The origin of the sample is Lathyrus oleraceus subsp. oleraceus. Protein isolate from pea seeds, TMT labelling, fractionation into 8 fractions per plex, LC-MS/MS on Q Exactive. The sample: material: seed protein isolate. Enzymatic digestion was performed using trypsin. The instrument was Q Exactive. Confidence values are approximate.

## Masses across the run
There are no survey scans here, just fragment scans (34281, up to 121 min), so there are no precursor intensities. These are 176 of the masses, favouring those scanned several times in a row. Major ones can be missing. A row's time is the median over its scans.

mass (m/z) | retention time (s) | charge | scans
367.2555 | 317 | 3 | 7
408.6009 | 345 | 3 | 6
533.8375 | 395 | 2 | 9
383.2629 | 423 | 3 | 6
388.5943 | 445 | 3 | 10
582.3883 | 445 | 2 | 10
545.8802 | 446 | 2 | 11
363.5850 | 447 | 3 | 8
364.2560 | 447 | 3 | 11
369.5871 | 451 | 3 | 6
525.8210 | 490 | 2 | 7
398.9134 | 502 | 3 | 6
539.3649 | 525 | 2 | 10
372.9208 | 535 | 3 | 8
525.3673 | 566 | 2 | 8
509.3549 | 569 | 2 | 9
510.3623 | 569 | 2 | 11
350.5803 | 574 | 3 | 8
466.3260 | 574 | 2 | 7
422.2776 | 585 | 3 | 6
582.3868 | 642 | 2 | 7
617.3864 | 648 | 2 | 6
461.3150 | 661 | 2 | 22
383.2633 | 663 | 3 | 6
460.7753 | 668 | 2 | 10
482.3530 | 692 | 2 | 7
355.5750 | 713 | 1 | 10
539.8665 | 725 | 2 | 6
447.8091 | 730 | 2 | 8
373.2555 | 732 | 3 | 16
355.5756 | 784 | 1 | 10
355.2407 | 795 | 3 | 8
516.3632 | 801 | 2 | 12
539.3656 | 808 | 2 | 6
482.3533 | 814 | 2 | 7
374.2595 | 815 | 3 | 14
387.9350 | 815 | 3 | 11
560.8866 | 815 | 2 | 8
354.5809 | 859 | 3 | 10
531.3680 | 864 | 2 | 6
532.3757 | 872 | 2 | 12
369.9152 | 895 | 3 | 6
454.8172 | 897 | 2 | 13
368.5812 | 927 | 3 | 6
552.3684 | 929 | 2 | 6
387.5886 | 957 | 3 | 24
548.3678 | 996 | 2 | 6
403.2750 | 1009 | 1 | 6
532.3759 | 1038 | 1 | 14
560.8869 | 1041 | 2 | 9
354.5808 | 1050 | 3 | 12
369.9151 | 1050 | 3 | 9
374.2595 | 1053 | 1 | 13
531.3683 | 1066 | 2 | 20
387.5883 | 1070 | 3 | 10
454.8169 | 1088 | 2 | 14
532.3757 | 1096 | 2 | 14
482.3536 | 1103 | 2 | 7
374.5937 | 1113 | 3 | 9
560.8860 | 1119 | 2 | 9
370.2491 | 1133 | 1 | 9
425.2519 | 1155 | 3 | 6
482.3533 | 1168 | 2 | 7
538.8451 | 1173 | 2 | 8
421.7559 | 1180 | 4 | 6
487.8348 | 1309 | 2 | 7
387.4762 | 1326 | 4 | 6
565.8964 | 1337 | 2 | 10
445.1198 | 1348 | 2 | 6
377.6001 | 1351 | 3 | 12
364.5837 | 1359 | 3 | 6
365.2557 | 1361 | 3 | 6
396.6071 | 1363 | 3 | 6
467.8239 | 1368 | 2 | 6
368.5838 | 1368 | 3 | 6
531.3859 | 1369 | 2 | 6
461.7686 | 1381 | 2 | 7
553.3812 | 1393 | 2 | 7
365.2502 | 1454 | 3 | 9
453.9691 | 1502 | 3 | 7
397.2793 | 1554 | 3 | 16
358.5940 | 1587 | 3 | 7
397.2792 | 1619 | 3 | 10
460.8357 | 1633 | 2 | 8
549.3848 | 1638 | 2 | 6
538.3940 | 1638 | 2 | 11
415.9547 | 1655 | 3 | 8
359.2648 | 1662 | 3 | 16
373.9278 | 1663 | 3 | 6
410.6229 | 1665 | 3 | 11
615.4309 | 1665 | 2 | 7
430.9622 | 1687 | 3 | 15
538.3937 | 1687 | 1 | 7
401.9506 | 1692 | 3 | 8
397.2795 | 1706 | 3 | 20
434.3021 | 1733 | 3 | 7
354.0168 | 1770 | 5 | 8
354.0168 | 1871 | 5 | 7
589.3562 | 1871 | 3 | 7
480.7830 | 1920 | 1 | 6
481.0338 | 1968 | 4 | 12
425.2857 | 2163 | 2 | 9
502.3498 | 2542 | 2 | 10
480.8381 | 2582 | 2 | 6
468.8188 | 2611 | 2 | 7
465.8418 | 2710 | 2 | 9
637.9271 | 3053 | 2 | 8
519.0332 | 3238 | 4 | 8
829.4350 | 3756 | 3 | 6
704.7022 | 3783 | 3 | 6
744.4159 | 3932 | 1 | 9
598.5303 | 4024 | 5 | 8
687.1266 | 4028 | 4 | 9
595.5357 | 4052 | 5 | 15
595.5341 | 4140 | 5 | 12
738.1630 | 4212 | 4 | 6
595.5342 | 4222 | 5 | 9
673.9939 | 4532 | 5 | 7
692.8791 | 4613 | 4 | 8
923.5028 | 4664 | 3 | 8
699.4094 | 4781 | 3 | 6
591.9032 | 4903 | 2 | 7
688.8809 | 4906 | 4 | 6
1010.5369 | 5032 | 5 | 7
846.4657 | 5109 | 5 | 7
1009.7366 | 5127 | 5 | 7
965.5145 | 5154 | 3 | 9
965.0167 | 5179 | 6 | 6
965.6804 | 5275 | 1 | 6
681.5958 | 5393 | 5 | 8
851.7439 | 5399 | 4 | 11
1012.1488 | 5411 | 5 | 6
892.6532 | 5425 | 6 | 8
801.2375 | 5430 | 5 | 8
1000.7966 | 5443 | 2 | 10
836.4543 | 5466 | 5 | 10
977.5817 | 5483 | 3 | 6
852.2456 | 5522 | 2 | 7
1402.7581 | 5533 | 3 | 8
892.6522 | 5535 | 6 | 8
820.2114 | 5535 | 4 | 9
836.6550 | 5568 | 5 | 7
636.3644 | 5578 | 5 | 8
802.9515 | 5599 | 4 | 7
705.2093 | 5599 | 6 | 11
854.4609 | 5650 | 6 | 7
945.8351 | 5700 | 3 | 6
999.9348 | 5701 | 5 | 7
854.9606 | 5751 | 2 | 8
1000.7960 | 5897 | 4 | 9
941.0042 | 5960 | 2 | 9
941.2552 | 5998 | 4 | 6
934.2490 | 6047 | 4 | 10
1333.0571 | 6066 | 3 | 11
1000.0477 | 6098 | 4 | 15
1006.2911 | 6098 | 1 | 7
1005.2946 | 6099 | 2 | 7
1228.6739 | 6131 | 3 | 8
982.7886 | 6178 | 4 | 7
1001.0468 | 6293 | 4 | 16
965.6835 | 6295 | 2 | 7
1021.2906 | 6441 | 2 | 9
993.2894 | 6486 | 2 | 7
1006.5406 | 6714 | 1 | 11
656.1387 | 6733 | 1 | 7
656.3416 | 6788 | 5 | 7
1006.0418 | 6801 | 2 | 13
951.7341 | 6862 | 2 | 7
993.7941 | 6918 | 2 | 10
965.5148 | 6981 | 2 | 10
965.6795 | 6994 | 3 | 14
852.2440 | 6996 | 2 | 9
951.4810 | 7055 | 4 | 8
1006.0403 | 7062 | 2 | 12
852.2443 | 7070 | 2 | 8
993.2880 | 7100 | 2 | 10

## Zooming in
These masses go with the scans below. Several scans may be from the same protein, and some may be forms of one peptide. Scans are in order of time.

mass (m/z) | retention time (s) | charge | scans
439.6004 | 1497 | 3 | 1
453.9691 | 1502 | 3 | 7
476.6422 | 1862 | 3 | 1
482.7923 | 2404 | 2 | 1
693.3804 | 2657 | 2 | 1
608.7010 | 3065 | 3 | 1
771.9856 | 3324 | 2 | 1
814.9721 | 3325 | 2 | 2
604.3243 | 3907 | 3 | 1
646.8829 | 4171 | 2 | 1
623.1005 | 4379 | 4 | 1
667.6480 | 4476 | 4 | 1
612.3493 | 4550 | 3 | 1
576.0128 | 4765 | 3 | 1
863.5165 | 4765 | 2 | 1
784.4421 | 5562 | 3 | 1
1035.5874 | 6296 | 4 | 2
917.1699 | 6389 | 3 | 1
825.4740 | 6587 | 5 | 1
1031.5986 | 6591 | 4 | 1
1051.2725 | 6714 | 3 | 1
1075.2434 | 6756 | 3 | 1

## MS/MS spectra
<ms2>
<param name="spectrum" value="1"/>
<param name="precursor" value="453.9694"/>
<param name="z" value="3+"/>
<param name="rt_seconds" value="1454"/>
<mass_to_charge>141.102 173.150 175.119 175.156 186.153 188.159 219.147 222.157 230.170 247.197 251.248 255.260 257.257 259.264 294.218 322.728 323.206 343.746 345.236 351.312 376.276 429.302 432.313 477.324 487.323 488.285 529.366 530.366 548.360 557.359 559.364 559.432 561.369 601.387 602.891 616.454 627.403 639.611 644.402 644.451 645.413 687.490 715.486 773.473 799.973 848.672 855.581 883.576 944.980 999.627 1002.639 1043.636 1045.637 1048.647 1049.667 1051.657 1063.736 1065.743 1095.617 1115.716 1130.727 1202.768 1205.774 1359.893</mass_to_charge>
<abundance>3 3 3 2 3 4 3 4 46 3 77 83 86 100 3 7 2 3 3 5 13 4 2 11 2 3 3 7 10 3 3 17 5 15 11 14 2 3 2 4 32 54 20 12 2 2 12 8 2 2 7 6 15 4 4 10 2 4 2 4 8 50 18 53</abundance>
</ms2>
Interpreted peaks: {"376.276": "y1+ +K(+229.16)", "477.324": "y2+ +T", "548.360": "y3+ +A", "645.413": "y4+ +P", "773.473": "y6+ +GA", "294.218": "b1++ +(+229.16)-K(+229.16)", "644.451": "b2+ +G", "322.728": "b2++", "715.486": "b3+ +A", "883.576": "b5+ +PA", "627.403": "y4-H2O+", "559.432": "a1+", "616.454": "a2+", "687.490": "a3+", "855.581": "a5+", "1359.893": "precursor+", "230.170": "tag ion"}
Match: (+229.16)-K(+229.16)GAPATK(+229.16) (very high)
Source protein: HMG1/2-like protein (KIW84_050301, A0A9D4WJJ4)

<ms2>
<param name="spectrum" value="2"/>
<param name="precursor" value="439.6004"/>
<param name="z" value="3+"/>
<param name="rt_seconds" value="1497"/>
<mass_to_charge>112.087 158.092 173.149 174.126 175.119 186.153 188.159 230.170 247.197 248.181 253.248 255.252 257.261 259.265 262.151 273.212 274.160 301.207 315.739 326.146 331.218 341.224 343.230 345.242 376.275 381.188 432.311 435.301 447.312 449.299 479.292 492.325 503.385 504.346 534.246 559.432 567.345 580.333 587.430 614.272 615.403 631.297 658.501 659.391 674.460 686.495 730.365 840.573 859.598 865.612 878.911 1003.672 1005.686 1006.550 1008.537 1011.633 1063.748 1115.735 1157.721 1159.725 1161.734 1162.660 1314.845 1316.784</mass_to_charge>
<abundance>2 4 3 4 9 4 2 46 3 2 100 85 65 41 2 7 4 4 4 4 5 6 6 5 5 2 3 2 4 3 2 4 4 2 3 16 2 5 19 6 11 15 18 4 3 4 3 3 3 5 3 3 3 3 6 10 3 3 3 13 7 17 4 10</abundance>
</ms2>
Interpreted peaks: {"175.119": "y1+ +R", "534.246": "y5+", "631.297": "y6+ +P", "730.365": "y7+ +V", "587.430": "b1+ +(+229.16)-K(+229.16)", "686.495": "b2+ +V", "840.573": "b4+ +PG", "449.299": "b5++ +G", "1011.633": "b6+ +N", "158.092": "y1-NH3+", "614.272": "y6-NH3+", "559.432": "a1+", "658.501": "a2+", "1316.784": "precursor+", "112.087": "immonium R-NH3", "230.170": "tag ion"}
Match: (+229.16)-K(+229.16)VPGGNMR (very high)
Source protein: T-complex protein 1 subunit eta (KIW84_020727, A0A9D4YAC2)

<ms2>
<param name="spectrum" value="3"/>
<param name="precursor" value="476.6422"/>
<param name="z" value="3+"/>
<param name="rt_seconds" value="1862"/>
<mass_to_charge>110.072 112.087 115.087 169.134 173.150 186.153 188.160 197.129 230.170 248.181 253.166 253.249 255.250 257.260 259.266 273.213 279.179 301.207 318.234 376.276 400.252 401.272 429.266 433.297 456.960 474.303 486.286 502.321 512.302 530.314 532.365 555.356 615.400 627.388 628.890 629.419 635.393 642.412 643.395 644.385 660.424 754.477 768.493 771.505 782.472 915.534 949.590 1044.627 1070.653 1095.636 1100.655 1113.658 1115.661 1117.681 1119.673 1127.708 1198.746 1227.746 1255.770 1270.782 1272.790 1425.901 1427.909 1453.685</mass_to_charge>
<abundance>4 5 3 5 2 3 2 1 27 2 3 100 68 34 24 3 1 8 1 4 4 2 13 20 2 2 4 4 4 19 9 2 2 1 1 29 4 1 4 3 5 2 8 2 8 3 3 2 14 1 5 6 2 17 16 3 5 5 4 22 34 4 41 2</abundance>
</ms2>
Interpreted peaks: {"376.276": "y1+ +K(+229.16)", "433.297": "y2+ +G", "532.365": "y3+ +V", "629.419": "y4+ +P", "1127.708": "y8+", "301.207": "b1+ +(+229.16)-A", "429.266": "b2+ +Q", "530.314": "b3+ +T", "643.395": "b4+ +I", "400.252": "b5++ +R", "768.493": "y5-NH3+", "555.356": "y8-H2O++", "512.302": "b3-H2O+", "782.472": "b5-NH3+", "273.213": "a1+", "401.272": "a2+", "502.321": "a3+", "615.400": "a4+", "1427.909": "precursor+", "112.087": "immonium R-NH3", "230.170": "tag ion"}
Match: (+229.16)-AQTIRPVGK(+229.16) (very high)
Source protein: aspartate--tRNA ligase (KIW84_060721, A0A9D4W273)

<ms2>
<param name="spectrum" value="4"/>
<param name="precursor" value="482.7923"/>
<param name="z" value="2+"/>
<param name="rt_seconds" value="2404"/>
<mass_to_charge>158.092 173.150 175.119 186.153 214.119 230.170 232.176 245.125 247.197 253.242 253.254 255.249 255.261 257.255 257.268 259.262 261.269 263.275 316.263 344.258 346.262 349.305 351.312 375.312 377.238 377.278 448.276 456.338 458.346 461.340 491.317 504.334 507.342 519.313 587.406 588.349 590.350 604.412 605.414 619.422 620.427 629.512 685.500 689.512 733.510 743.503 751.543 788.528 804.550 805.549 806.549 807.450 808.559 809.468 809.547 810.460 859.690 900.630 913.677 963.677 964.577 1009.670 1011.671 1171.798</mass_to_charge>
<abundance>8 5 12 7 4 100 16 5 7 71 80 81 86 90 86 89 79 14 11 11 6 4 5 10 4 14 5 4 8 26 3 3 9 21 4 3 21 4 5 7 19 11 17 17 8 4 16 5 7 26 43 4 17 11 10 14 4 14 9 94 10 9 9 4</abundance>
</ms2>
Interpreted peaks: {"175.119": "y1+ +R", "588.349": "y6+", "377.238": "b1+ +(+229.16)-F", "448.276": "b2+ +A", "519.313": "b3+ +A", "590.350": "b4+ +A", "158.092": "y1-NH3+", "245.125": "y2-NH3+", "491.317": "a3+", "964.577": "precursor+", "230.170": "tag ion"}
Match: (+229.16)-FAAALSR (moderate)
Source protein: aspartate--tRNA ligase (KIW84_060721, A0A9D4W273), if the peptide is right

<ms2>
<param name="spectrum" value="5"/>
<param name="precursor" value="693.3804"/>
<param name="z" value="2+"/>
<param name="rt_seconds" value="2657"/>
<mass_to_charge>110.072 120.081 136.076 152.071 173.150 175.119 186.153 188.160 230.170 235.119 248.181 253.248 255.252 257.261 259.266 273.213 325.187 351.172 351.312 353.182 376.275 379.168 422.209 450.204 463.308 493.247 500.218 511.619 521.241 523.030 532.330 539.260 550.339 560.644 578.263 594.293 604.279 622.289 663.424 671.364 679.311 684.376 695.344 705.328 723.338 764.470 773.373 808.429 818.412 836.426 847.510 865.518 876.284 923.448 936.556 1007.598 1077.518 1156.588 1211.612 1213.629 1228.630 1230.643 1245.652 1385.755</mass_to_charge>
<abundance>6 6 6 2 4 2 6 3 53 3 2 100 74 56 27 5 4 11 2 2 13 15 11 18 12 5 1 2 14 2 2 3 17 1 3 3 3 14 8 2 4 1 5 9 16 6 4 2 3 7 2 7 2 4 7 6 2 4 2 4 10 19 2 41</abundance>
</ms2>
Interpreted peaks: {"376.275": "y1+ +K[+229.1629]", "463.308": "y2+ +S", "550.339": "y3+ +S", "663.424": "y4+ +L", "764.470": "y5+ +T", "865.518": "y6+ +T", "936.556": "y7+ +A", "1007.598": "y8+ +A", "379.168": "b1+ +[+229.1629]-C[+45.9877]", "450.204": "b2+ +A", "521.241": "b3+ +A", "622.289": "b4+ +T", "723.338": "b5+ +T", "836.426": "b6+ +L", "923.448": "b7+ +S", "532.330": "y3-H2O+", "847.510": "y6-H2O+", "604.279": "b4-H2O+", "705.328": "b5-H2O+", "818.412": "b6-H2O+", "351.172": "a1+", "422.209": "a2+", "493.247": "a3+", "594.293": "a4+", "695.344": "a5+", "808.429": "a6+", "684.376": "precursor-H2O++", "1385.755": "precursor+", "230.170": "tag ion"}
Match: [+229.1629]-C[+45.9877]AATTLSSK[+229.1629] (high)
Source protein: T-complex protein 1 subunit eta (KIW84_020727, A0A9D4YAC2)

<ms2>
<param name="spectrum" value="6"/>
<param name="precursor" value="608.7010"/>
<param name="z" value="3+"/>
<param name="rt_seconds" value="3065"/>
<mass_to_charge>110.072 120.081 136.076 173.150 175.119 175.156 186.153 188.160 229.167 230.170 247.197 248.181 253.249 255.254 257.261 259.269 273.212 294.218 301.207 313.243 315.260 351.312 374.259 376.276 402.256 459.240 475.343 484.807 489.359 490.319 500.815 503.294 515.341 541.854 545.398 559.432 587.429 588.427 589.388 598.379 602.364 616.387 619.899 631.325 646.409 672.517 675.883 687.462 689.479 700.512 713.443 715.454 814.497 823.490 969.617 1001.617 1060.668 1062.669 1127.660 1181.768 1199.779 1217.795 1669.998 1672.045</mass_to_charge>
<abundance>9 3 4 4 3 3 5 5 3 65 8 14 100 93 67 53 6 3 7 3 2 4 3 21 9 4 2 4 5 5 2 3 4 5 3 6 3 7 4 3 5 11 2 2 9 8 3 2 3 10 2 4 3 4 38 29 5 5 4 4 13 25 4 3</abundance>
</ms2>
Interpreted peaks: {"376.276": "y1+ +K(+229.16)", "475.343": "y2+ +V", "589.388": "y3+ +N", "823.490": "y5+ +AY", "587.429": "b1+ +(+229.16)-K(+229.16)", "294.218": "b1++", "700.512": "b2+ +I", "1001.617": "b4+ +WD", "559.432": "a1+", "672.517": "a2+", "136.076": "immonium Y", "230.170": "tag ion"}
Match: (+229.16)-K(+229.16)IWDAYNVK(+229.16) (high)
Source protein: T-complex protein 1 subunit gamma (KIW84_013250, A0A9D5BJI1)

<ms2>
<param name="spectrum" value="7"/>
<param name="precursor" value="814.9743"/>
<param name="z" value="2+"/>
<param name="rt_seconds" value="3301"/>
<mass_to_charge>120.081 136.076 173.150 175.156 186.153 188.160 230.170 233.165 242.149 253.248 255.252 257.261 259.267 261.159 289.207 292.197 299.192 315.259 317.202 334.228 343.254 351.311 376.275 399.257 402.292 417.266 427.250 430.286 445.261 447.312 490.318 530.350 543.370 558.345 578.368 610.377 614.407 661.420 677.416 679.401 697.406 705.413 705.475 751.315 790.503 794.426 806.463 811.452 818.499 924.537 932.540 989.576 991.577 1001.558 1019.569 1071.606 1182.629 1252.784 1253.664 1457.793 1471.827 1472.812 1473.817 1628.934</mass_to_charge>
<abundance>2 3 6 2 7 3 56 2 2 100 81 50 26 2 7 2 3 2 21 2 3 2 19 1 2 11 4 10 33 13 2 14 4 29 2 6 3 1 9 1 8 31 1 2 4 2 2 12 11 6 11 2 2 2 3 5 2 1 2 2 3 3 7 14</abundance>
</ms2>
Interpreted peaks: {"376.275": "y1+ +K(+229.16)", "447.312": "y2+ +A", "610.377": "y3+ +Y", "697.406": "y4+ +S", "811.452": "y5+ +N", "924.537": "y6+ +I", "1071.606": "y7+ +F", "317.202": "b1+ +(+229.16)-S", "445.261": "b2+ +Q", "558.345": "b3+ +L", "705.413": "b4+ +F", "818.499": "b5+ +I", "932.540": "b6+ +N", "1019.569": "b7+ +S", "1182.629": "b8+ +Y", "1253.664": "b9+ +A", "430.286": "y2-NH3+", "679.401": "y4-H2O+", "794.426": "y5-NH3+", "427.250": "b2-H2O+", "1001.558": "b7-H2O+", "289.207": "a1+", "417.266": "a2+", "530.350": "a3+", "677.416": "a4+", "790.503": "a5+", "991.577": "a7+", "806.463": "precursor-NH3++", "1628.934": "precursor+", "120.081": "immonium F", "136.076": "immonium Y", "230.170": "tag ion"}
Match: (+229.16)-SQLFINSYAK(+229.16) (very high)
Source protein: T-complex protein 1 subunit eta (KIW84_020727, A0A9D4YAC2)

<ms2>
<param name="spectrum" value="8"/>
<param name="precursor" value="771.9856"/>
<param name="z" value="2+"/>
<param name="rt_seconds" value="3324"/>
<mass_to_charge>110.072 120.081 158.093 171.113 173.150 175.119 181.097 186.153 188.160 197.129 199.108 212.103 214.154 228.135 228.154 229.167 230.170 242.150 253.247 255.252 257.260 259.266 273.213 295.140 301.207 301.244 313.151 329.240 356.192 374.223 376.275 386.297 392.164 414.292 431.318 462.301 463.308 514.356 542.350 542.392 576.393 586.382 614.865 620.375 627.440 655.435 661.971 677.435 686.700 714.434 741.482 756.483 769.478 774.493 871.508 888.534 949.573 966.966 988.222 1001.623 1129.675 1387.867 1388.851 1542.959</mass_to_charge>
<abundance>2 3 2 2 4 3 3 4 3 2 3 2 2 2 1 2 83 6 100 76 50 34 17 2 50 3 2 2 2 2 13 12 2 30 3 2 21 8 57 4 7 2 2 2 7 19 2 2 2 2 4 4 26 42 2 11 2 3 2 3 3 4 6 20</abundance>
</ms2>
Interpreted peaks: {"376.275": "y1+ +K(+229.16)", "463.308": "y2+ +S", "576.393": "y3+ +L", "677.435": "y4+ +T", "774.493": "y5+ +P", "888.534": "y6+ +N", "1001.623": "y7+ +L", "1129.675": "y8+ +Q", "301.207": "b1+ +(+229.16)-A", "414.292": "b2+ +I", "542.350": "b3+ +Q", "655.435": "b4+ +L", "769.478": "b5+ +N", "756.483": "y5-H2O+", "871.508": "y6-NH3+", "949.573": "b7-H2O+", "273.213": "a1+", "386.297": "a2+", "514.356": "a3+", "627.440": "a4+", "741.482": "a5+", "1542.959": "precursor+", "171.113": "int(PT-CO)", "181.097": "int(PT-H2O)", "199.108": "int(PT)", "212.103": "int(NP)", "214.154": "int(IQ-CO)", "228.135": "int(LN)", "242.150": "int(IQ)", "295.140": "int(NPT-H2O)", "313.151": "int(NPT)", "356.192": "int(QLN)", "230.170": "tag ion"}
Match: (+229.16)-AIQLNPTLSK(+229.16) (very high)
Source protein: Protein SGT1 homolog (KIW84_025385, A0A9D5BD51)

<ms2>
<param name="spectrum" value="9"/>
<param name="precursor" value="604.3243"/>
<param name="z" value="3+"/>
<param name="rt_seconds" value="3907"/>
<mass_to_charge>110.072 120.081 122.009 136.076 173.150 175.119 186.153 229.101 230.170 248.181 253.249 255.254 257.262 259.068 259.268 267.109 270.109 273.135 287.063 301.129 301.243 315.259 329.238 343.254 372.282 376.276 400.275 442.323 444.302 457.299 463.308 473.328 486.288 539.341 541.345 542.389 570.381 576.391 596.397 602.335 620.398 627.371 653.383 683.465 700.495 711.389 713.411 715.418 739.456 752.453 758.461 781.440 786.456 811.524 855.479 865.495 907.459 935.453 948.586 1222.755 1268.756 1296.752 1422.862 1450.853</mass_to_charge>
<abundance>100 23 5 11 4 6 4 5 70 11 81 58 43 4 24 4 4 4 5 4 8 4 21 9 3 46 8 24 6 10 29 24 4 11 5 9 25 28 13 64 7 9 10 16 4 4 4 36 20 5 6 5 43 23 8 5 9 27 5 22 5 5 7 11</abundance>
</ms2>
Interpreted peaks: {"376.276": "y1+ +K[+229.1629]", "463.308": "y2+ +S", "576.391": "y3+ +L", "739.456": "y4+ +Y", "400.275": "b2+ +[+229.1629]-GL", "602.335": "b4+ +SD", "715.418": "b5+ +L", "786.456": "b6+ +A", "935.453": "b7+ +C[+45.9877]", "372.282": "a2+", "758.461": "a6+", "907.459": "a7+", "110.072": "immonium H", "136.076": "immonium Y", "230.170": "tag ion"}
Match: [+229.1629]-GLSDLAC[+45.9877]HYLSK[+229.1629] (high)
Source protein: T-complex protein 1 subunit gamma (KIW84_013250, A0A9D5BJI1)

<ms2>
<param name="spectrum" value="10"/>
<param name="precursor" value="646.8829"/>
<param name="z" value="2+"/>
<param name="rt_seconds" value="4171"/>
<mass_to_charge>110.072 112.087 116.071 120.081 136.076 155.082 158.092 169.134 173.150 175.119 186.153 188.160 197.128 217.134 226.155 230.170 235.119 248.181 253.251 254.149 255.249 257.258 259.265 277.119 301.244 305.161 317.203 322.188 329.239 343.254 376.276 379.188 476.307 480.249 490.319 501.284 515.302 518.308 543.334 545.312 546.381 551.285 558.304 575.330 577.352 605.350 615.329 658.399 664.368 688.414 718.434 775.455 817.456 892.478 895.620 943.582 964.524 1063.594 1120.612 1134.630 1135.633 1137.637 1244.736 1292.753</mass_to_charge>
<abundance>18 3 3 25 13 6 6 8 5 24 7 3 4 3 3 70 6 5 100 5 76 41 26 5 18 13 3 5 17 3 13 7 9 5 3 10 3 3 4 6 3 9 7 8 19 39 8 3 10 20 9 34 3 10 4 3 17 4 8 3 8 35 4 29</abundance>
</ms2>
Interpreted peaks: {"175.119": "y1+ +R", "322.188": "y2+ +F", "518.308": "y4+ +PV", "575.330": "y5+ +G", "688.414": "y6+ +I", "817.456": "y7+ +E", "964.524": "y8+ +F", "329.239": "b1+ +(+229.16)-V", "476.307": "b2+ +F", "605.350": "b3+ +E", "718.434": "b4+ +I", "775.455": "b5+ +G", "158.092": "y1-NH3+", "305.161": "y2-NH3+", "501.284": "y4-NH3+", "558.304": "y5-NH3+", "301.244": "a1+", "577.352": "a3+", "1292.753": "precursor+", "254.149": "int(GPV)", "112.087": "immonium R-NH3", "120.081": "immonium F", "230.170": "tag ion"}
Match: (+229.16)-VFEIGPVFR (very high)
Source protein: aspartate--tRNA ligase (KIW84_060721, A0A9D4W273)

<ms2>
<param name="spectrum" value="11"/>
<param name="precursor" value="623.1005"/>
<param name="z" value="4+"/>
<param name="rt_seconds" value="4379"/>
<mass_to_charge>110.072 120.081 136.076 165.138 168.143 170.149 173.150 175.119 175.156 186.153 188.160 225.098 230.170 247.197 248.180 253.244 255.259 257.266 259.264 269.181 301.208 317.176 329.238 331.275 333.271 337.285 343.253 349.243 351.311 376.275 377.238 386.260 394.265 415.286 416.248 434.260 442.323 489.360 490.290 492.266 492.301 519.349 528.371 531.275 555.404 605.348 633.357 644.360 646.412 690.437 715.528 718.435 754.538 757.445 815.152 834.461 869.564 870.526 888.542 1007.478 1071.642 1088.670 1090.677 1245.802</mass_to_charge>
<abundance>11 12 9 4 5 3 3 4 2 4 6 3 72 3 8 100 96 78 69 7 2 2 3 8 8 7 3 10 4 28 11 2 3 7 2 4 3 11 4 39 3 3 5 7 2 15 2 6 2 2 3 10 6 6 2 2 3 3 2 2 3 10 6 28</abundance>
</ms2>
Interpreted peaks: no assignments
Match: not identified

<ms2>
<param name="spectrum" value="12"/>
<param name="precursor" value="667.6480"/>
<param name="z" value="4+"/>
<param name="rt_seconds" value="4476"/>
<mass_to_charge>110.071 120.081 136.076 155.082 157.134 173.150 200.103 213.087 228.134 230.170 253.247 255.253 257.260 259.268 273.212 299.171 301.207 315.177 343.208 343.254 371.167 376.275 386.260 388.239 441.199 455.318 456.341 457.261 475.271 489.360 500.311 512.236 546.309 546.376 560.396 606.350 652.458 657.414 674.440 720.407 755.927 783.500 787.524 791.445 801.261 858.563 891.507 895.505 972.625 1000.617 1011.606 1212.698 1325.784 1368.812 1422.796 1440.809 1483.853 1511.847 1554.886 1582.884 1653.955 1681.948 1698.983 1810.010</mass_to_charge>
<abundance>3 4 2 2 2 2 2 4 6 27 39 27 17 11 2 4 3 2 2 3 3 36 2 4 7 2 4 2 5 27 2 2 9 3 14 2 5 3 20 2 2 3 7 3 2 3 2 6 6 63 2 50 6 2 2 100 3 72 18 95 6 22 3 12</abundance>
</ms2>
Interpreted peaks: {"376.275": "y1+ +K(+229.16)", "489.360": "y2+ +L", "560.396": "y3+ +A", "674.440": "y4+ +N", "787.524": "y5+ +L", "858.563": "y6+ +A", "301.207": "b1+ +(+229.16)-A", "388.239": "b2+ +S", "475.271": "b3+ +S", "546.309": "b4+ +A", "1000.617": "b6+ +PK(+229.16)", "1212.698": "b8+ +PD", "1325.784": "b9+ +I", "1440.809": "b10+ +D", "1511.847": "b11+ +A", "1582.884": "b12+ +A", "1681.948": "b13+ +V", "1810.010": "b14+ +Q", "657.414": "y4-NH3+", "457.261": "b3-H2O+", "1422.796": "b10-H2O+", "273.212": "a1+", "972.625": "a6+", "1483.853": "a11+", "1554.886": "a12+", "1653.955": "a13+", "200.103": "int(QA)", "213.087": "int(PD)", "228.134": "int(VQ)", "299.171": "int(AVQ)", "441.199": "int(PDID)", "455.318": "int(PK(+229.16))", "512.236": "int(PDIDA)", "895.505": "int(PK(+229.16)PDID)", "230.170": "tag ion"}
Match: (+229.16)-ASSAPK(+229.16)PDIDAAVQALNALK(+229.16) (very high)
Source protein: glycine--tRNA ligase (KIW84_036266, A0A9D4Y4F8)

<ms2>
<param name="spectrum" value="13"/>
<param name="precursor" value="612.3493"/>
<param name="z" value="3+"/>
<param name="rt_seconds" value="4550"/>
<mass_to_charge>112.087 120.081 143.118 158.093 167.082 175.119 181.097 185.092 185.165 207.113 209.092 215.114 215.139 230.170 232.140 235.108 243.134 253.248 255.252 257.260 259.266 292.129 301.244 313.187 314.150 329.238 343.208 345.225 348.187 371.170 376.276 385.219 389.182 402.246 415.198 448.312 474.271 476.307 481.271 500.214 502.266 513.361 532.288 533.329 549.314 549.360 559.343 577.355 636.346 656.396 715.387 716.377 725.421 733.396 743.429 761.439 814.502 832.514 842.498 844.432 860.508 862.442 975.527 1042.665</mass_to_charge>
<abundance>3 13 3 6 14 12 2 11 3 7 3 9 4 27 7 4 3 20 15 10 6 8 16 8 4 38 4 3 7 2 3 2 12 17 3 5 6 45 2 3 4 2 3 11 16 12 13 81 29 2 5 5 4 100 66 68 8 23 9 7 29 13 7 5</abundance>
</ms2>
Interpreted peaks: {"175.119": "y1+ +R", "232.140": "y2+ +G", "345.225": "y3+ +I", "402.246": "y4+ +G", "549.314": "y5+ +F", "636.346": "y6+ +S", "733.396": "y7+ +P", "862.442": "y8+ +E", "975.527": "y9+ +I", "329.238": "b1+ +(+229.16)-V", "476.307": "b2+ +F", "577.355": "b3+ +T", "761.439": "b5+ +PS", "860.508": "b6+ +V", "158.093": "y1-NH3+", "215.114": "y2-NH3+", "385.219": "y4-NH3+", "532.288": "y5-NH3+", "715.387": "y7-H2O+", "716.377": "y7-NH3+", "844.432": "y8-H2O+", "559.343": "b3-H2O+", "656.396": "b4-H2O+", "743.429": "b5-H2O+", "842.498": "b6-H2O+", "301.244": "a1+", "448.312": "a2+", "549.360": "a3+", "832.514": "a6+", "167.082": "int(PS-H2O)", "185.092": "int(PS)", "207.113": "int(SF-CO)", "215.139": "int(IE-CO)", "235.108": "int(SF)", "243.134": "int(IE)", "292.129": "int(SFG)", "389.182": "int(PSFG)", "502.266": "int(PSFGI)", "112.087": "immonium R-NH3", "120.081": "immonium F", "230.170": "tag ion"}
Match: (+229.16)-VFTPSVIEPSFGIGR (very high)
Source protein: glycine--tRNA ligase (KIW84_036266, A0A9D4Y4F8)

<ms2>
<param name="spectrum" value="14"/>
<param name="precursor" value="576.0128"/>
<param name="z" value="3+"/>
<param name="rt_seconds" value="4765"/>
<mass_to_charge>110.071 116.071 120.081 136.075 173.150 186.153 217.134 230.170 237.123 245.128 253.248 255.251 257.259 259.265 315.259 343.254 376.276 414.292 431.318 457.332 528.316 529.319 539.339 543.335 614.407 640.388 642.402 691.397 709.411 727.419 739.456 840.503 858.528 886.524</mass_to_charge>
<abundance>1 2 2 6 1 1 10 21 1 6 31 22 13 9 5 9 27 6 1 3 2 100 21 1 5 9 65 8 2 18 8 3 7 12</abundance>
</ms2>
Interpreted peaks: {"376.276": "y1+ +K(+229.16)", "539.339": "y2+ +Y", "640.388": "y3+ +T", "727.419": "y4+ +S", "840.503": "y5+ +L", "343.254": "b1+ +(+229.16)-I", "414.292": "b2+ +A", "529.319": "b3+ +D", "642.402": "b4+ +I", "739.456": "b5+ +P", "886.524": "b6+ +F", "709.411": "y4-H2O+", "315.259": "a1+", "614.407": "a4+", "858.528": "a6+", "217.134": "int(PF-CO)", "245.128": "int(PF)", "120.081": "immonium F", "136.075": "immonium Y", "230.170": "tag ion"}
Match: (+229.16)-IADIPFLSTYK(+229.16) (moderate)

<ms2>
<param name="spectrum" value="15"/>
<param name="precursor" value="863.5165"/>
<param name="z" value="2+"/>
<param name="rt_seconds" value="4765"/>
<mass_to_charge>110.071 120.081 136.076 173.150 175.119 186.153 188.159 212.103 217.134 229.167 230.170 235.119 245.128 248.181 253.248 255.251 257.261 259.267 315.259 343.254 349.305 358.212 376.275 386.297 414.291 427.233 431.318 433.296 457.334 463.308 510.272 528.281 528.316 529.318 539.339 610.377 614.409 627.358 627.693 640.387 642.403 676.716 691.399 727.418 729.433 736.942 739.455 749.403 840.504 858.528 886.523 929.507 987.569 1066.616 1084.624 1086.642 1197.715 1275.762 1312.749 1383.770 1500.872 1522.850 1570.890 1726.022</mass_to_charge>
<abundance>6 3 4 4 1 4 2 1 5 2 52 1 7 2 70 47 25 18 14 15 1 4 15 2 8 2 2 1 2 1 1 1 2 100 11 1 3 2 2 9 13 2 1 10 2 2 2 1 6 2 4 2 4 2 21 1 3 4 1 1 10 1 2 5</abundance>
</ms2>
Interpreted peaks: {"376.275": "y1+ +K(+229.16)", "539.339": "y2+ +Y", "640.387": "y3+ +T", "727.418": "y4+ +S", "840.504": "y5+ +L", "987.569": "y6+ +F", "1084.624": "y7+ +P", "1197.715": "y8+ +I", "1383.770": "y10+ +AD", "343.254": "b1+ +(+229.16)-I", "414.291": "b2+ +A", "529.318": "b3+ +D", "642.403": "b4+ +I", "739.455": "b5+ +P", "886.523": "b6+ +F", "1086.642": "b8+ +LS", "1066.616": "y7-H2O+", "315.259": "a1+", "386.297": "a2+", "614.409": "a4+", "858.528": "a6+", "1726.022": "precursor+", "217.134": "int(PF-CO)", "245.128": "int(PF)", "358.212": "int(IPF)", "120.081": "immonium F", "136.076": "immonium Y", "230.170": "tag ion"}
Match: (+229.16)-IADIPFLSTYK(+229.16) (moderate)

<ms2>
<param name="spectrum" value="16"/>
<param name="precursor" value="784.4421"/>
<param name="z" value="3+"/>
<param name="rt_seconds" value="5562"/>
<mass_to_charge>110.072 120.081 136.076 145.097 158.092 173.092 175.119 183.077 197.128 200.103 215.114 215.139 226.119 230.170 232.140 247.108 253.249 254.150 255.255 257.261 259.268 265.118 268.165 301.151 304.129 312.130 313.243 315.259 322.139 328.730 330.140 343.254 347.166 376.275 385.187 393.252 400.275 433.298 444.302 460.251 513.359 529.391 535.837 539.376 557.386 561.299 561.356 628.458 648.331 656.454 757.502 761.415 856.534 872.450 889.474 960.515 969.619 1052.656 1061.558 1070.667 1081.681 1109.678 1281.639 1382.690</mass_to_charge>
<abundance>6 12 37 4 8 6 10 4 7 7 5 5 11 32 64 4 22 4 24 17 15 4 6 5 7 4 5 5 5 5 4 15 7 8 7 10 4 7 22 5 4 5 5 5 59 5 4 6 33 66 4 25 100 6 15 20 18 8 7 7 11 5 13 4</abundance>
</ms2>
Interpreted peaks: {"175.119": "y1+ +R", "232.140": "y2+ +G", "347.166": "y3+ +D", "460.251": "y4+ +L", "561.299": "y5+ +T", "648.331": "y6+ +S", "761.415": "y7+ +I", "889.474": "y8+ +Q", "960.515": "y9+ +A", "1061.558": "y10+ +T", "1281.639": "y12+ +GY", "1382.690": "y13+ +T", "343.254": "b1+ +(+229.16)-I", "444.302": "b2+ +T", "557.386": "b3+ +L", "656.454": "b4+ +V", "856.534": "b6+ +EA", "969.619": "b7+ +L", "1070.667": "b8+ +T", "158.092": "y1-NH3+", "215.114": "y2-NH3+", "330.140": "y3-NH3+", "872.450": "y8-NH3+", "539.376": "b3-H2O+", "1052.656": "b8-H2O+", "1109.678": "b9-H2O+", "315.259": "a1+", "529.391": "a3+", "628.458": "a4+", "145.097": "int(TA-CO)", "173.092": "int(TA)", "197.128": "int(TL-H2O)", "200.103": "int(AQ)", "215.139": "int(TL)", "247.108": "int(YT-H2O)", "265.118": "int(YT)", "301.151": "int(TAQ)", "304.129": "int(TGY-H2O)", "322.139": "int(TGY)", "136.076": "immonium Y", "230.170": "tag ion"}
Match: (+229.16)-ITLVEALTGYTAQISTLDGR (very high)
Source protein: J domain-containing protein (KIW84_076706, A0A9D5A1I4)

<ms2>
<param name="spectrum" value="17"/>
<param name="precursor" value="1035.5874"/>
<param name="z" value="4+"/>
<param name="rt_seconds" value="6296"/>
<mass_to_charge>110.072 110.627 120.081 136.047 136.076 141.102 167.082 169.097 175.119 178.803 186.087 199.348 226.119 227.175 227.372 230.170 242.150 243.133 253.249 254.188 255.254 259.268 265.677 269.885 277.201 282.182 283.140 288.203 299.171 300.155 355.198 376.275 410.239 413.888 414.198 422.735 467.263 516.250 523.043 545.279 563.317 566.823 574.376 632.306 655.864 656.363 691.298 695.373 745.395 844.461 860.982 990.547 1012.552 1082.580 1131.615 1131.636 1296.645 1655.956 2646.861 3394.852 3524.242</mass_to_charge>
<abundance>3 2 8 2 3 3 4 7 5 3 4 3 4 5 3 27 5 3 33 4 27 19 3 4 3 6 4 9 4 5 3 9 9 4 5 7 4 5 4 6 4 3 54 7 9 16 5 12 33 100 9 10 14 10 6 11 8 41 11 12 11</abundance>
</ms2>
Interpreted peaks: {"376.275": "y1+ +K(+229.16)", "574.376": "y3+ +PT", "990.547": "y7+", "545.279": "b3+ +(+229.16)-DAE", "632.306": "b4+ +S", "745.395": "b5+ +I", "844.461": "b6+ +V", "1012.552": "b8+ +PA", "1655.956": "y11-CH4SO+", "282.182": "int(PAI)", "299.171": "int(IQG)", "300.155": "int(IDA)", "355.198": "int(SAVP)", "410.239": "int(PAIQ)", "414.198": "int(QGID)", "467.263": "int(PAIQG)", "120.081": "immonium F", "230.170": "tag ion"}
Match: (+229.16)-DAESIVPAIQGIDALIILTSAVPQM(+15.99)K(+229.16)PGFDPTK(+229.16) (high)
Source protein: NAD(P)-binding domain-containing protein (KIW84_076528, A0A9D5A2H6)

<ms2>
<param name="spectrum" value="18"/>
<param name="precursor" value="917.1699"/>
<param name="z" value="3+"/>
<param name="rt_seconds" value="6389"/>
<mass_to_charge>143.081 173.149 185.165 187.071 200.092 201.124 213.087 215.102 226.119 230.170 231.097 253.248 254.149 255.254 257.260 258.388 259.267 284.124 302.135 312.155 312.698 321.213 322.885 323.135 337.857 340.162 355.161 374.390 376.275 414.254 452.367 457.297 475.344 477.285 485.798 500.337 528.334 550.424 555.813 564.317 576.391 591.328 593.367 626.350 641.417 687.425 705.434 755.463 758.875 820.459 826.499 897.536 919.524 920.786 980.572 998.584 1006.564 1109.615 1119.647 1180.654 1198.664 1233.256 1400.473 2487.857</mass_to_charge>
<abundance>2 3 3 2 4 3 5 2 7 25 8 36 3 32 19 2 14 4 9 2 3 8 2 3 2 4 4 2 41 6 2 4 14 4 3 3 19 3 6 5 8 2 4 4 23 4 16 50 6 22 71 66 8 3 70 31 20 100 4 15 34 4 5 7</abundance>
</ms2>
Interpreted peaks: {"376.275": "y1+ +K[+229.1629]", "475.344": "y2+ +V", "576.391": "y3+ +T", "705.434": "y4+ +E", "820.459": "y5+ +D", "919.524": "y6+ +V", "1006.564": "y7+ +S", "1119.647": "y8+ +L", "457.297": "b2+ +[+229.1629]-IN", "528.334": "b3+ +A", "641.417": "b4+ +I", "755.463": "b5+ +N", "826.499": "b6+ +A", "897.536": "b7+ +A", "998.584": "b8+ +T", "1198.664": "b10+ +EA", "687.425": "y4-H2O+", "980.572": "b8-H2O+", "1109.615": "b9-H2O+", "1180.654": "b10-H2O+", "500.337": "a3+", "143.081": "int(AA)", "201.124": "int(LS)", "213.087": "int(TE-H2O)", "215.102": "int(VD)", "231.097": "int(TE)", "284.124": "int(ATE-H2O)", "302.135": "int(ATE)", "230.170": "tag ion"}
Match: [+229.1629]-INAINAATEAAC[+45.9877]LVLSVDETVK[+229.1629] (high)
Source protein: T-complex protein 1 subunit eta (KIW84_020727, A0A9D4YAC2)

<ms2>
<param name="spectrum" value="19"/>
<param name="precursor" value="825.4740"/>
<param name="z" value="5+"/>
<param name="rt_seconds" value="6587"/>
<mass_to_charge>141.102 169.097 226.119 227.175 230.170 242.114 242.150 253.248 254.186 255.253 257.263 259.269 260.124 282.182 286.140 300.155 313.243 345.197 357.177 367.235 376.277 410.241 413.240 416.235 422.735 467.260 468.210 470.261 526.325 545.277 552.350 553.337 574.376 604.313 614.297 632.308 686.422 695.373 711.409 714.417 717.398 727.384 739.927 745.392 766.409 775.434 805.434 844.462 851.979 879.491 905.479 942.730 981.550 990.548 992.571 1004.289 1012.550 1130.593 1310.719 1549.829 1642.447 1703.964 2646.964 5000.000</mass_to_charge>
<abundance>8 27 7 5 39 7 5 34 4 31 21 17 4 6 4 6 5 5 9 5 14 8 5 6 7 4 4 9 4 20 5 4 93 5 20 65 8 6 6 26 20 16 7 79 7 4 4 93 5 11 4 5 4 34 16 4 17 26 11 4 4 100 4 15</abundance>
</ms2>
Against scan 17, this peptide measures about 15.99 Da lighter. Shared peaks include that scan's b3+, b4+, b5+, b6+, b8+, y1+, y3+ and y7+.
Interpreted peaks: {"376.277": "y1+ +K(+229.16)", "574.376": "y3+ +PT", "990.548": "y7+", "739.927": "y9++ +MK(+229.16)", "1703.964": "y11+ +PQ", "345.197": "b1+ +(+229.16)-D", "416.235": "b2+ +A", "545.277": "b3+ +E", "632.308": "b4+ +S", "745.392": "b5+ +I", "844.462": "b6+ +V", "1012.550": "b8+ +PA", "1310.719": "b11+ +IQG", "614.297": "b4-H2O+", "727.384": "b5-H2O+", "604.313": "a4+", "717.398": "a5+", "141.102": "int(PA-CO)", "169.097": "int(PA)", "226.119": "int(PQ)", "227.175": "int(LI)", "242.114": "int(TSA-H2O)", "242.150": "int(IQ)", "260.124": "int(TSA)", "282.182": "int(PAI)", "286.140": "int(GID)", "300.155": "int(IDA)", "357.177": "int(GIDA)", "410.241": "int(PAIQ)", "413.240": "int(IDAL)", "467.260": "int(PAIQG)", "714.417": "int(PQMK(+229.16))", "230.170": "tag ion"}
Match: (+229.16)-DAESIVPAIQGIDALIILTSAVPQMK(+229.16)PGFDPTK(+229.16) (high)
Source protein: NAD(P)-binding domain-containing protein (KIW84_076528, A0A9D5A2H6)

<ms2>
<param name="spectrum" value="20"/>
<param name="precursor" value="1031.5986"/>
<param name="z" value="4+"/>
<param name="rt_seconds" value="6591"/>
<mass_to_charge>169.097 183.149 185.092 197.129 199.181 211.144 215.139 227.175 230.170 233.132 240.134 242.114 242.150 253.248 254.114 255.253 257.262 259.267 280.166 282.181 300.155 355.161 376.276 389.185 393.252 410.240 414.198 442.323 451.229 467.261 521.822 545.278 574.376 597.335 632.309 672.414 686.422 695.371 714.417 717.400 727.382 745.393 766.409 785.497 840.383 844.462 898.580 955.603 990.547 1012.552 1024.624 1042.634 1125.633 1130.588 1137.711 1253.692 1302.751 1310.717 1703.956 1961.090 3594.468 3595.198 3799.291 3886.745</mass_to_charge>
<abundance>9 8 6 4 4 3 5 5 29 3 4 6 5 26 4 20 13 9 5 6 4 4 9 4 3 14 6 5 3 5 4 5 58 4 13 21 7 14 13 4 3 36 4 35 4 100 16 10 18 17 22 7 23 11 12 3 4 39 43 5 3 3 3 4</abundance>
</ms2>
The same neutral mass as scan 19, at another charge and at about the same time. The peaks in common include that scan's b5+, b6+, b8+, b11+, y1+, y3+, y7+ and y11+.
Interpreted peaks: {"376.276": "y1+ +K(+229.16)", "574.376": "y3+ +PT", "990.547": "y7+", "1703.956": "y11+", "1961.090": "y14+ +SAV", "545.278": "b3+ +(+229.16)-DAE", "632.309": "b4+ +S", "745.393": "b5+ +I", "844.462": "b6+ +V", "1012.552": "b8+ +PA", "1125.633": "b9+ +I", "1253.692": "b10+ +Q", "1310.717": "b11+ +G", "727.382": "b5-H2O+", "717.400": "a5+", "169.097": "int(PA)", "197.129": "int(VP)", "199.181": "int(LI-CO)", "215.139": "int(LT)", "227.175": "int(LI)", "242.150": "int(IQ)", "282.181": "int(PAI)", "300.155": "int(IDA)", "410.240": "int(PAIQ)", "414.198": "int(QGID)", "467.261": "int(PAIQG)", "714.417": "int(PQMK(+229.16))", "230.170": "tag ion"}
Match: (+229.16)-DAESIVPAIQGIDALIILTSAVPQMK(+229.16)PGFDPTK(+229.16) (high)
Source protein: NAD(P)-binding domain-containing protein (KIW84_076528, A0A9D5A2H6)

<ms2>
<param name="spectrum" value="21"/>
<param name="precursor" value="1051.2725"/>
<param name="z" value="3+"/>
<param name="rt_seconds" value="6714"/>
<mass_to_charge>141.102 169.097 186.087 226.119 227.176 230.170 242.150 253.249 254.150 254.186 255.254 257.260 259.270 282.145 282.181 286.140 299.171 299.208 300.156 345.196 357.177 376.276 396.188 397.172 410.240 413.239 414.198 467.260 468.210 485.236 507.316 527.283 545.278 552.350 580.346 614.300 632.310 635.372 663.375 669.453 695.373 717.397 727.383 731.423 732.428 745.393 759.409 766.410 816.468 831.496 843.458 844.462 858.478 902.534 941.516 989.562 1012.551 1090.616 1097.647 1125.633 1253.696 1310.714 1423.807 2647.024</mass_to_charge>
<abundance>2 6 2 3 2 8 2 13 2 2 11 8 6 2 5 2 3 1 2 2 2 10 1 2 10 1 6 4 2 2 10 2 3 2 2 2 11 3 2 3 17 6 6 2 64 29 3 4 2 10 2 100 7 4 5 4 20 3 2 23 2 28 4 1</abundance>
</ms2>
Compared with scan 19, this peptide measures about 971.54 Da lighter. The peaks in common include that scan's b1+, b3+, b4+, b5+, b6+, b8+, b11+ and y1+. Shifted by that mass: that scan's y11+ to 732.428 (y4+ here).
Interpreted peaks: {"376.276": "y1+ +K(+229.16)", "507.316": "y2+ +M", "635.372": "y3+ +Q", "732.428": "y4+ +P", "831.496": "y5+ +V", "902.534": "y6+ +A", "989.562": "y7+ +S", "1090.616": "y8+ +T", "345.196": "b1+ +(+229.16)-D", "545.278": "b3+ +AE", "632.310": "b4+ +S", "745.393": "b5+ +I", "844.462": "b6+ +V", "941.516": "b7+ +P", "1012.551": "b8+ +A", "1125.633": "b9+ +I", "1253.696": "b10+ +Q", "1310.714": "b11+ +G", "1423.807": "b12+ +I", "1097.647": "y19-NH3++", "614.300": "b4-H2O+", "727.383": "b5-H2O+", "717.397": "a5+", "816.468": "a6+", "141.102": "int(PA-CO)", "169.097": "int(PA)", "186.087": "int(QG)", "226.119": "int(PQ)", "227.176": "int(LI)", "242.150": "int(IQ)", "282.181": "int(PAI)", "286.140": "int(GID)", "299.171": "int(IQG)", "300.156": "int(IDA)", "357.177": "int(GIDA)", "410.240": "int(PAIQ)", "413.239": "int(IDAL)", "414.198": "int(QGID)", "467.260": "int(PAIQG)", "580.346": "int(PAIQGI)", "230.170": "tag ion"}
Match: (+229.16)-DAESIVPAIQGIDALIILTSAVPQMK(+229.16) (very high)
Source protein: NAD(P)-binding domain-containing protein (KIW84_076528, A0A9D5A2H6)

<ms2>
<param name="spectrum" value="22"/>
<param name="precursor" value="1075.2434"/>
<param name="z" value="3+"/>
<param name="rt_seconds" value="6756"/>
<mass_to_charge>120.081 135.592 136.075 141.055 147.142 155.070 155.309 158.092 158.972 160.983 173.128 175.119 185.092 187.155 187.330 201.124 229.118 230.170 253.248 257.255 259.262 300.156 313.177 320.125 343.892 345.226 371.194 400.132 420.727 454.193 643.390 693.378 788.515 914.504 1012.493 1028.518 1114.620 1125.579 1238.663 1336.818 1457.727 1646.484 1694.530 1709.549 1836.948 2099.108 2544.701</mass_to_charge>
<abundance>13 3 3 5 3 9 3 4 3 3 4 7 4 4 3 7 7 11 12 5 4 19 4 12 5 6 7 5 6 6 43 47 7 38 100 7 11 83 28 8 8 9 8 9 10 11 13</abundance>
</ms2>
Interpreted peaks: {"175.119": "y1+ +R", "345.226": "y3+ +GL", "643.390": "y6+ +IGQ", "914.504": "y9+ +GVD", "1114.620": "y11+ +TV", "693.378": "b4+", "1012.493": "b7+ +FGD", "1125.579": "b8+ +L", "1238.663": "b9+ +I", "1836.948": "b15+", "158.092": "y1-NH3+", "371.194": "y7-NH3++", "173.128": "int(TV-CO)", "201.124": "int(TV)", "229.118": "int(DL)", "300.156": "int(IAD)", "320.125": "int(FGD)", "120.081": "immonium F", "230.170": "tag ion"}
Match: (+229.16)-FTSQFGDLIADLAIDATTTVGVDIGQGLR (high)
Source protein: T-complex protein 1 subunit gamma (KIW84_013250, A0A9D5BJI1)

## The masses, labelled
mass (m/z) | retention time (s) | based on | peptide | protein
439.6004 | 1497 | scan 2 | (+229.16)-K(+229.16)VPGGNMR | T-complex protein 1 subunit eta (A0A9D4YAC2)
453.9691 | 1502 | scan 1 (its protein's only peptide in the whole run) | (+229.16)-K(+229.16)GAPATK(+229.16) | HMG1/2-like protein (A0A9D4WJJ4) (rests on one peptide)
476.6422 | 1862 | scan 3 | (+229.16)-AQTIRPVGK(+229.16) | aspartate--tRNA ligase (A0A9D4W273)
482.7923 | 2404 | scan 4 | (+229.16)-FAAALSR (uncertain) | aspartate--tRNA ligase (A0A9D4W273), if the peptide is right
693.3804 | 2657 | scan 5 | [+229.1629]-C[+45.9877]AATTLSSK[+229.1629] | T-complex protein 1 subunit eta (A0A9D4YAC2)
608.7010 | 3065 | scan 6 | (+229.16)-K(+229.16)IWDAYNVK(+229.16) | T-complex protein 1 subunit gamma (A0A9D5BJI1)
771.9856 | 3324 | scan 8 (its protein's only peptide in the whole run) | (+229.16)-AIQLNPTLSK(+229.16) | Protein SGT1 homolog (A0A9D5BD51) (rests on one peptide)
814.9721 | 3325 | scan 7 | (+229.16)-SQLFINSYAK(+229.16) | T-complex protein 1 subunit eta (A0A9D4YAC2)
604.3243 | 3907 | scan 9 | [+229.1629]-GLSDLAC[+45.9877]HYLSK[+229.1629] | T-complex protein 1 subunit gamma (A0A9D5BJI1)
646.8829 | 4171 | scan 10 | (+229.16)-VFEIGPVFR | aspartate--tRNA ligase (A0A9D4W273)
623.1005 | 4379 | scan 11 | no label | -
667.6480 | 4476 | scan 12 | (+229.16)-ASSAPK(+229.16)PDIDAAVQALNALK(+229.16) | glycine--tRNA ligase (A0A9D4Y4F8)
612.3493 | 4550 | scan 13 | (+229.16)-VFTPSVIEPSFGIGR | glycine--tRNA ligase (A0A9D4Y4F8)
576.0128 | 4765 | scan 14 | (+229.16)-IADIPFLSTYK(+229.16) (uncertain) | -
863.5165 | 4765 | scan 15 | (+229.16)-IADIPFLSTYK(+229.16) (uncertain) | -
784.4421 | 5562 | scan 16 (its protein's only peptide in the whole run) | (+229.16)-ITLVEALTGYTAQISTLDGR | J domain-containing protein (A0A9D5A1I4) (rests on one peptide)
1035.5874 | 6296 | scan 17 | (+229.16)-DAESIVPAIQGIDALIILTSAVPQM(+15.99)K(+229.16)PGFDPTK(+229.16) | NAD(P)-binding domain-containing protein (A0A9D5A2H6)
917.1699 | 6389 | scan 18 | [+229.1629]-INAINAATEAAC[+45.9877]LVLSVDETVK[+229.1629] | T-complex protein 1 subunit eta (A0A9D4YAC2)
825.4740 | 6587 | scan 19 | (+229.16)-DAESIVPAIQGIDALIILTSAVPQMK(+229.16)PGFDPTK(+229.16) | NAD(P)-binding domain-containing protein (A0A9D5A2H6)
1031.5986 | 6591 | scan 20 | (+229.16)-DAESIVPAIQGIDALIILTSAVPQMK(+229.16)PGFDPTK(+229.16) | NAD(P)-binding domain-containing protein (A0A9D5A2H6)
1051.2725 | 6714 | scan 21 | (+229.16)-DAESIVPAIQGIDALIILTSAVPQMK(+229.16) | NAD(P)-binding domain-containing protein (A0A9D5A2H6)
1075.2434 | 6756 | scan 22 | (+229.16)-FTSQFGDLIADLAIDATTTVGVDIGQGLR | T-complex protein 1 subunit gamma (A0A9D5BJI1)

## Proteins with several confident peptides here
- Scans 2, 5, 7 and 18: 4 peptides of T-complex protein 1 subunit eta (KIW84_020727, A0A9D4YAC2). These scans cover residues 161-169, 202-209, 434-443 and 506-527 of its 561 residues.
- Scans 3 and 10: 2 peptides of aspartate--tRNA ligase (KIW84_060721, A0A9D4W273). These scans cover residues 97-105 and 302-310 of its 538 residues. Scan 4 may belong here too.
- Scans 6, 9 and 22: 3 peptides of T-complex protein 1 subunit gamma (KIW84_013250, A0A9D5BJI1). These scans cover residues 162-190, 295-306 and 494-502 of its 555 residues.
- Scans 12 and 13: 2 peptides of glycine--tRNA ligase (KIW84_036266, A0A9D4Y4F8). These scans cover residues 64-83 and 558-572 of its 719 residues.
- Scans 17, 19, 20 and 21: 2 peptides of NAD(P)-binding domain-containing protein (KIW84_076528, A0A9D5A2H6). These scans cover residues 90-122 of its 284 residues.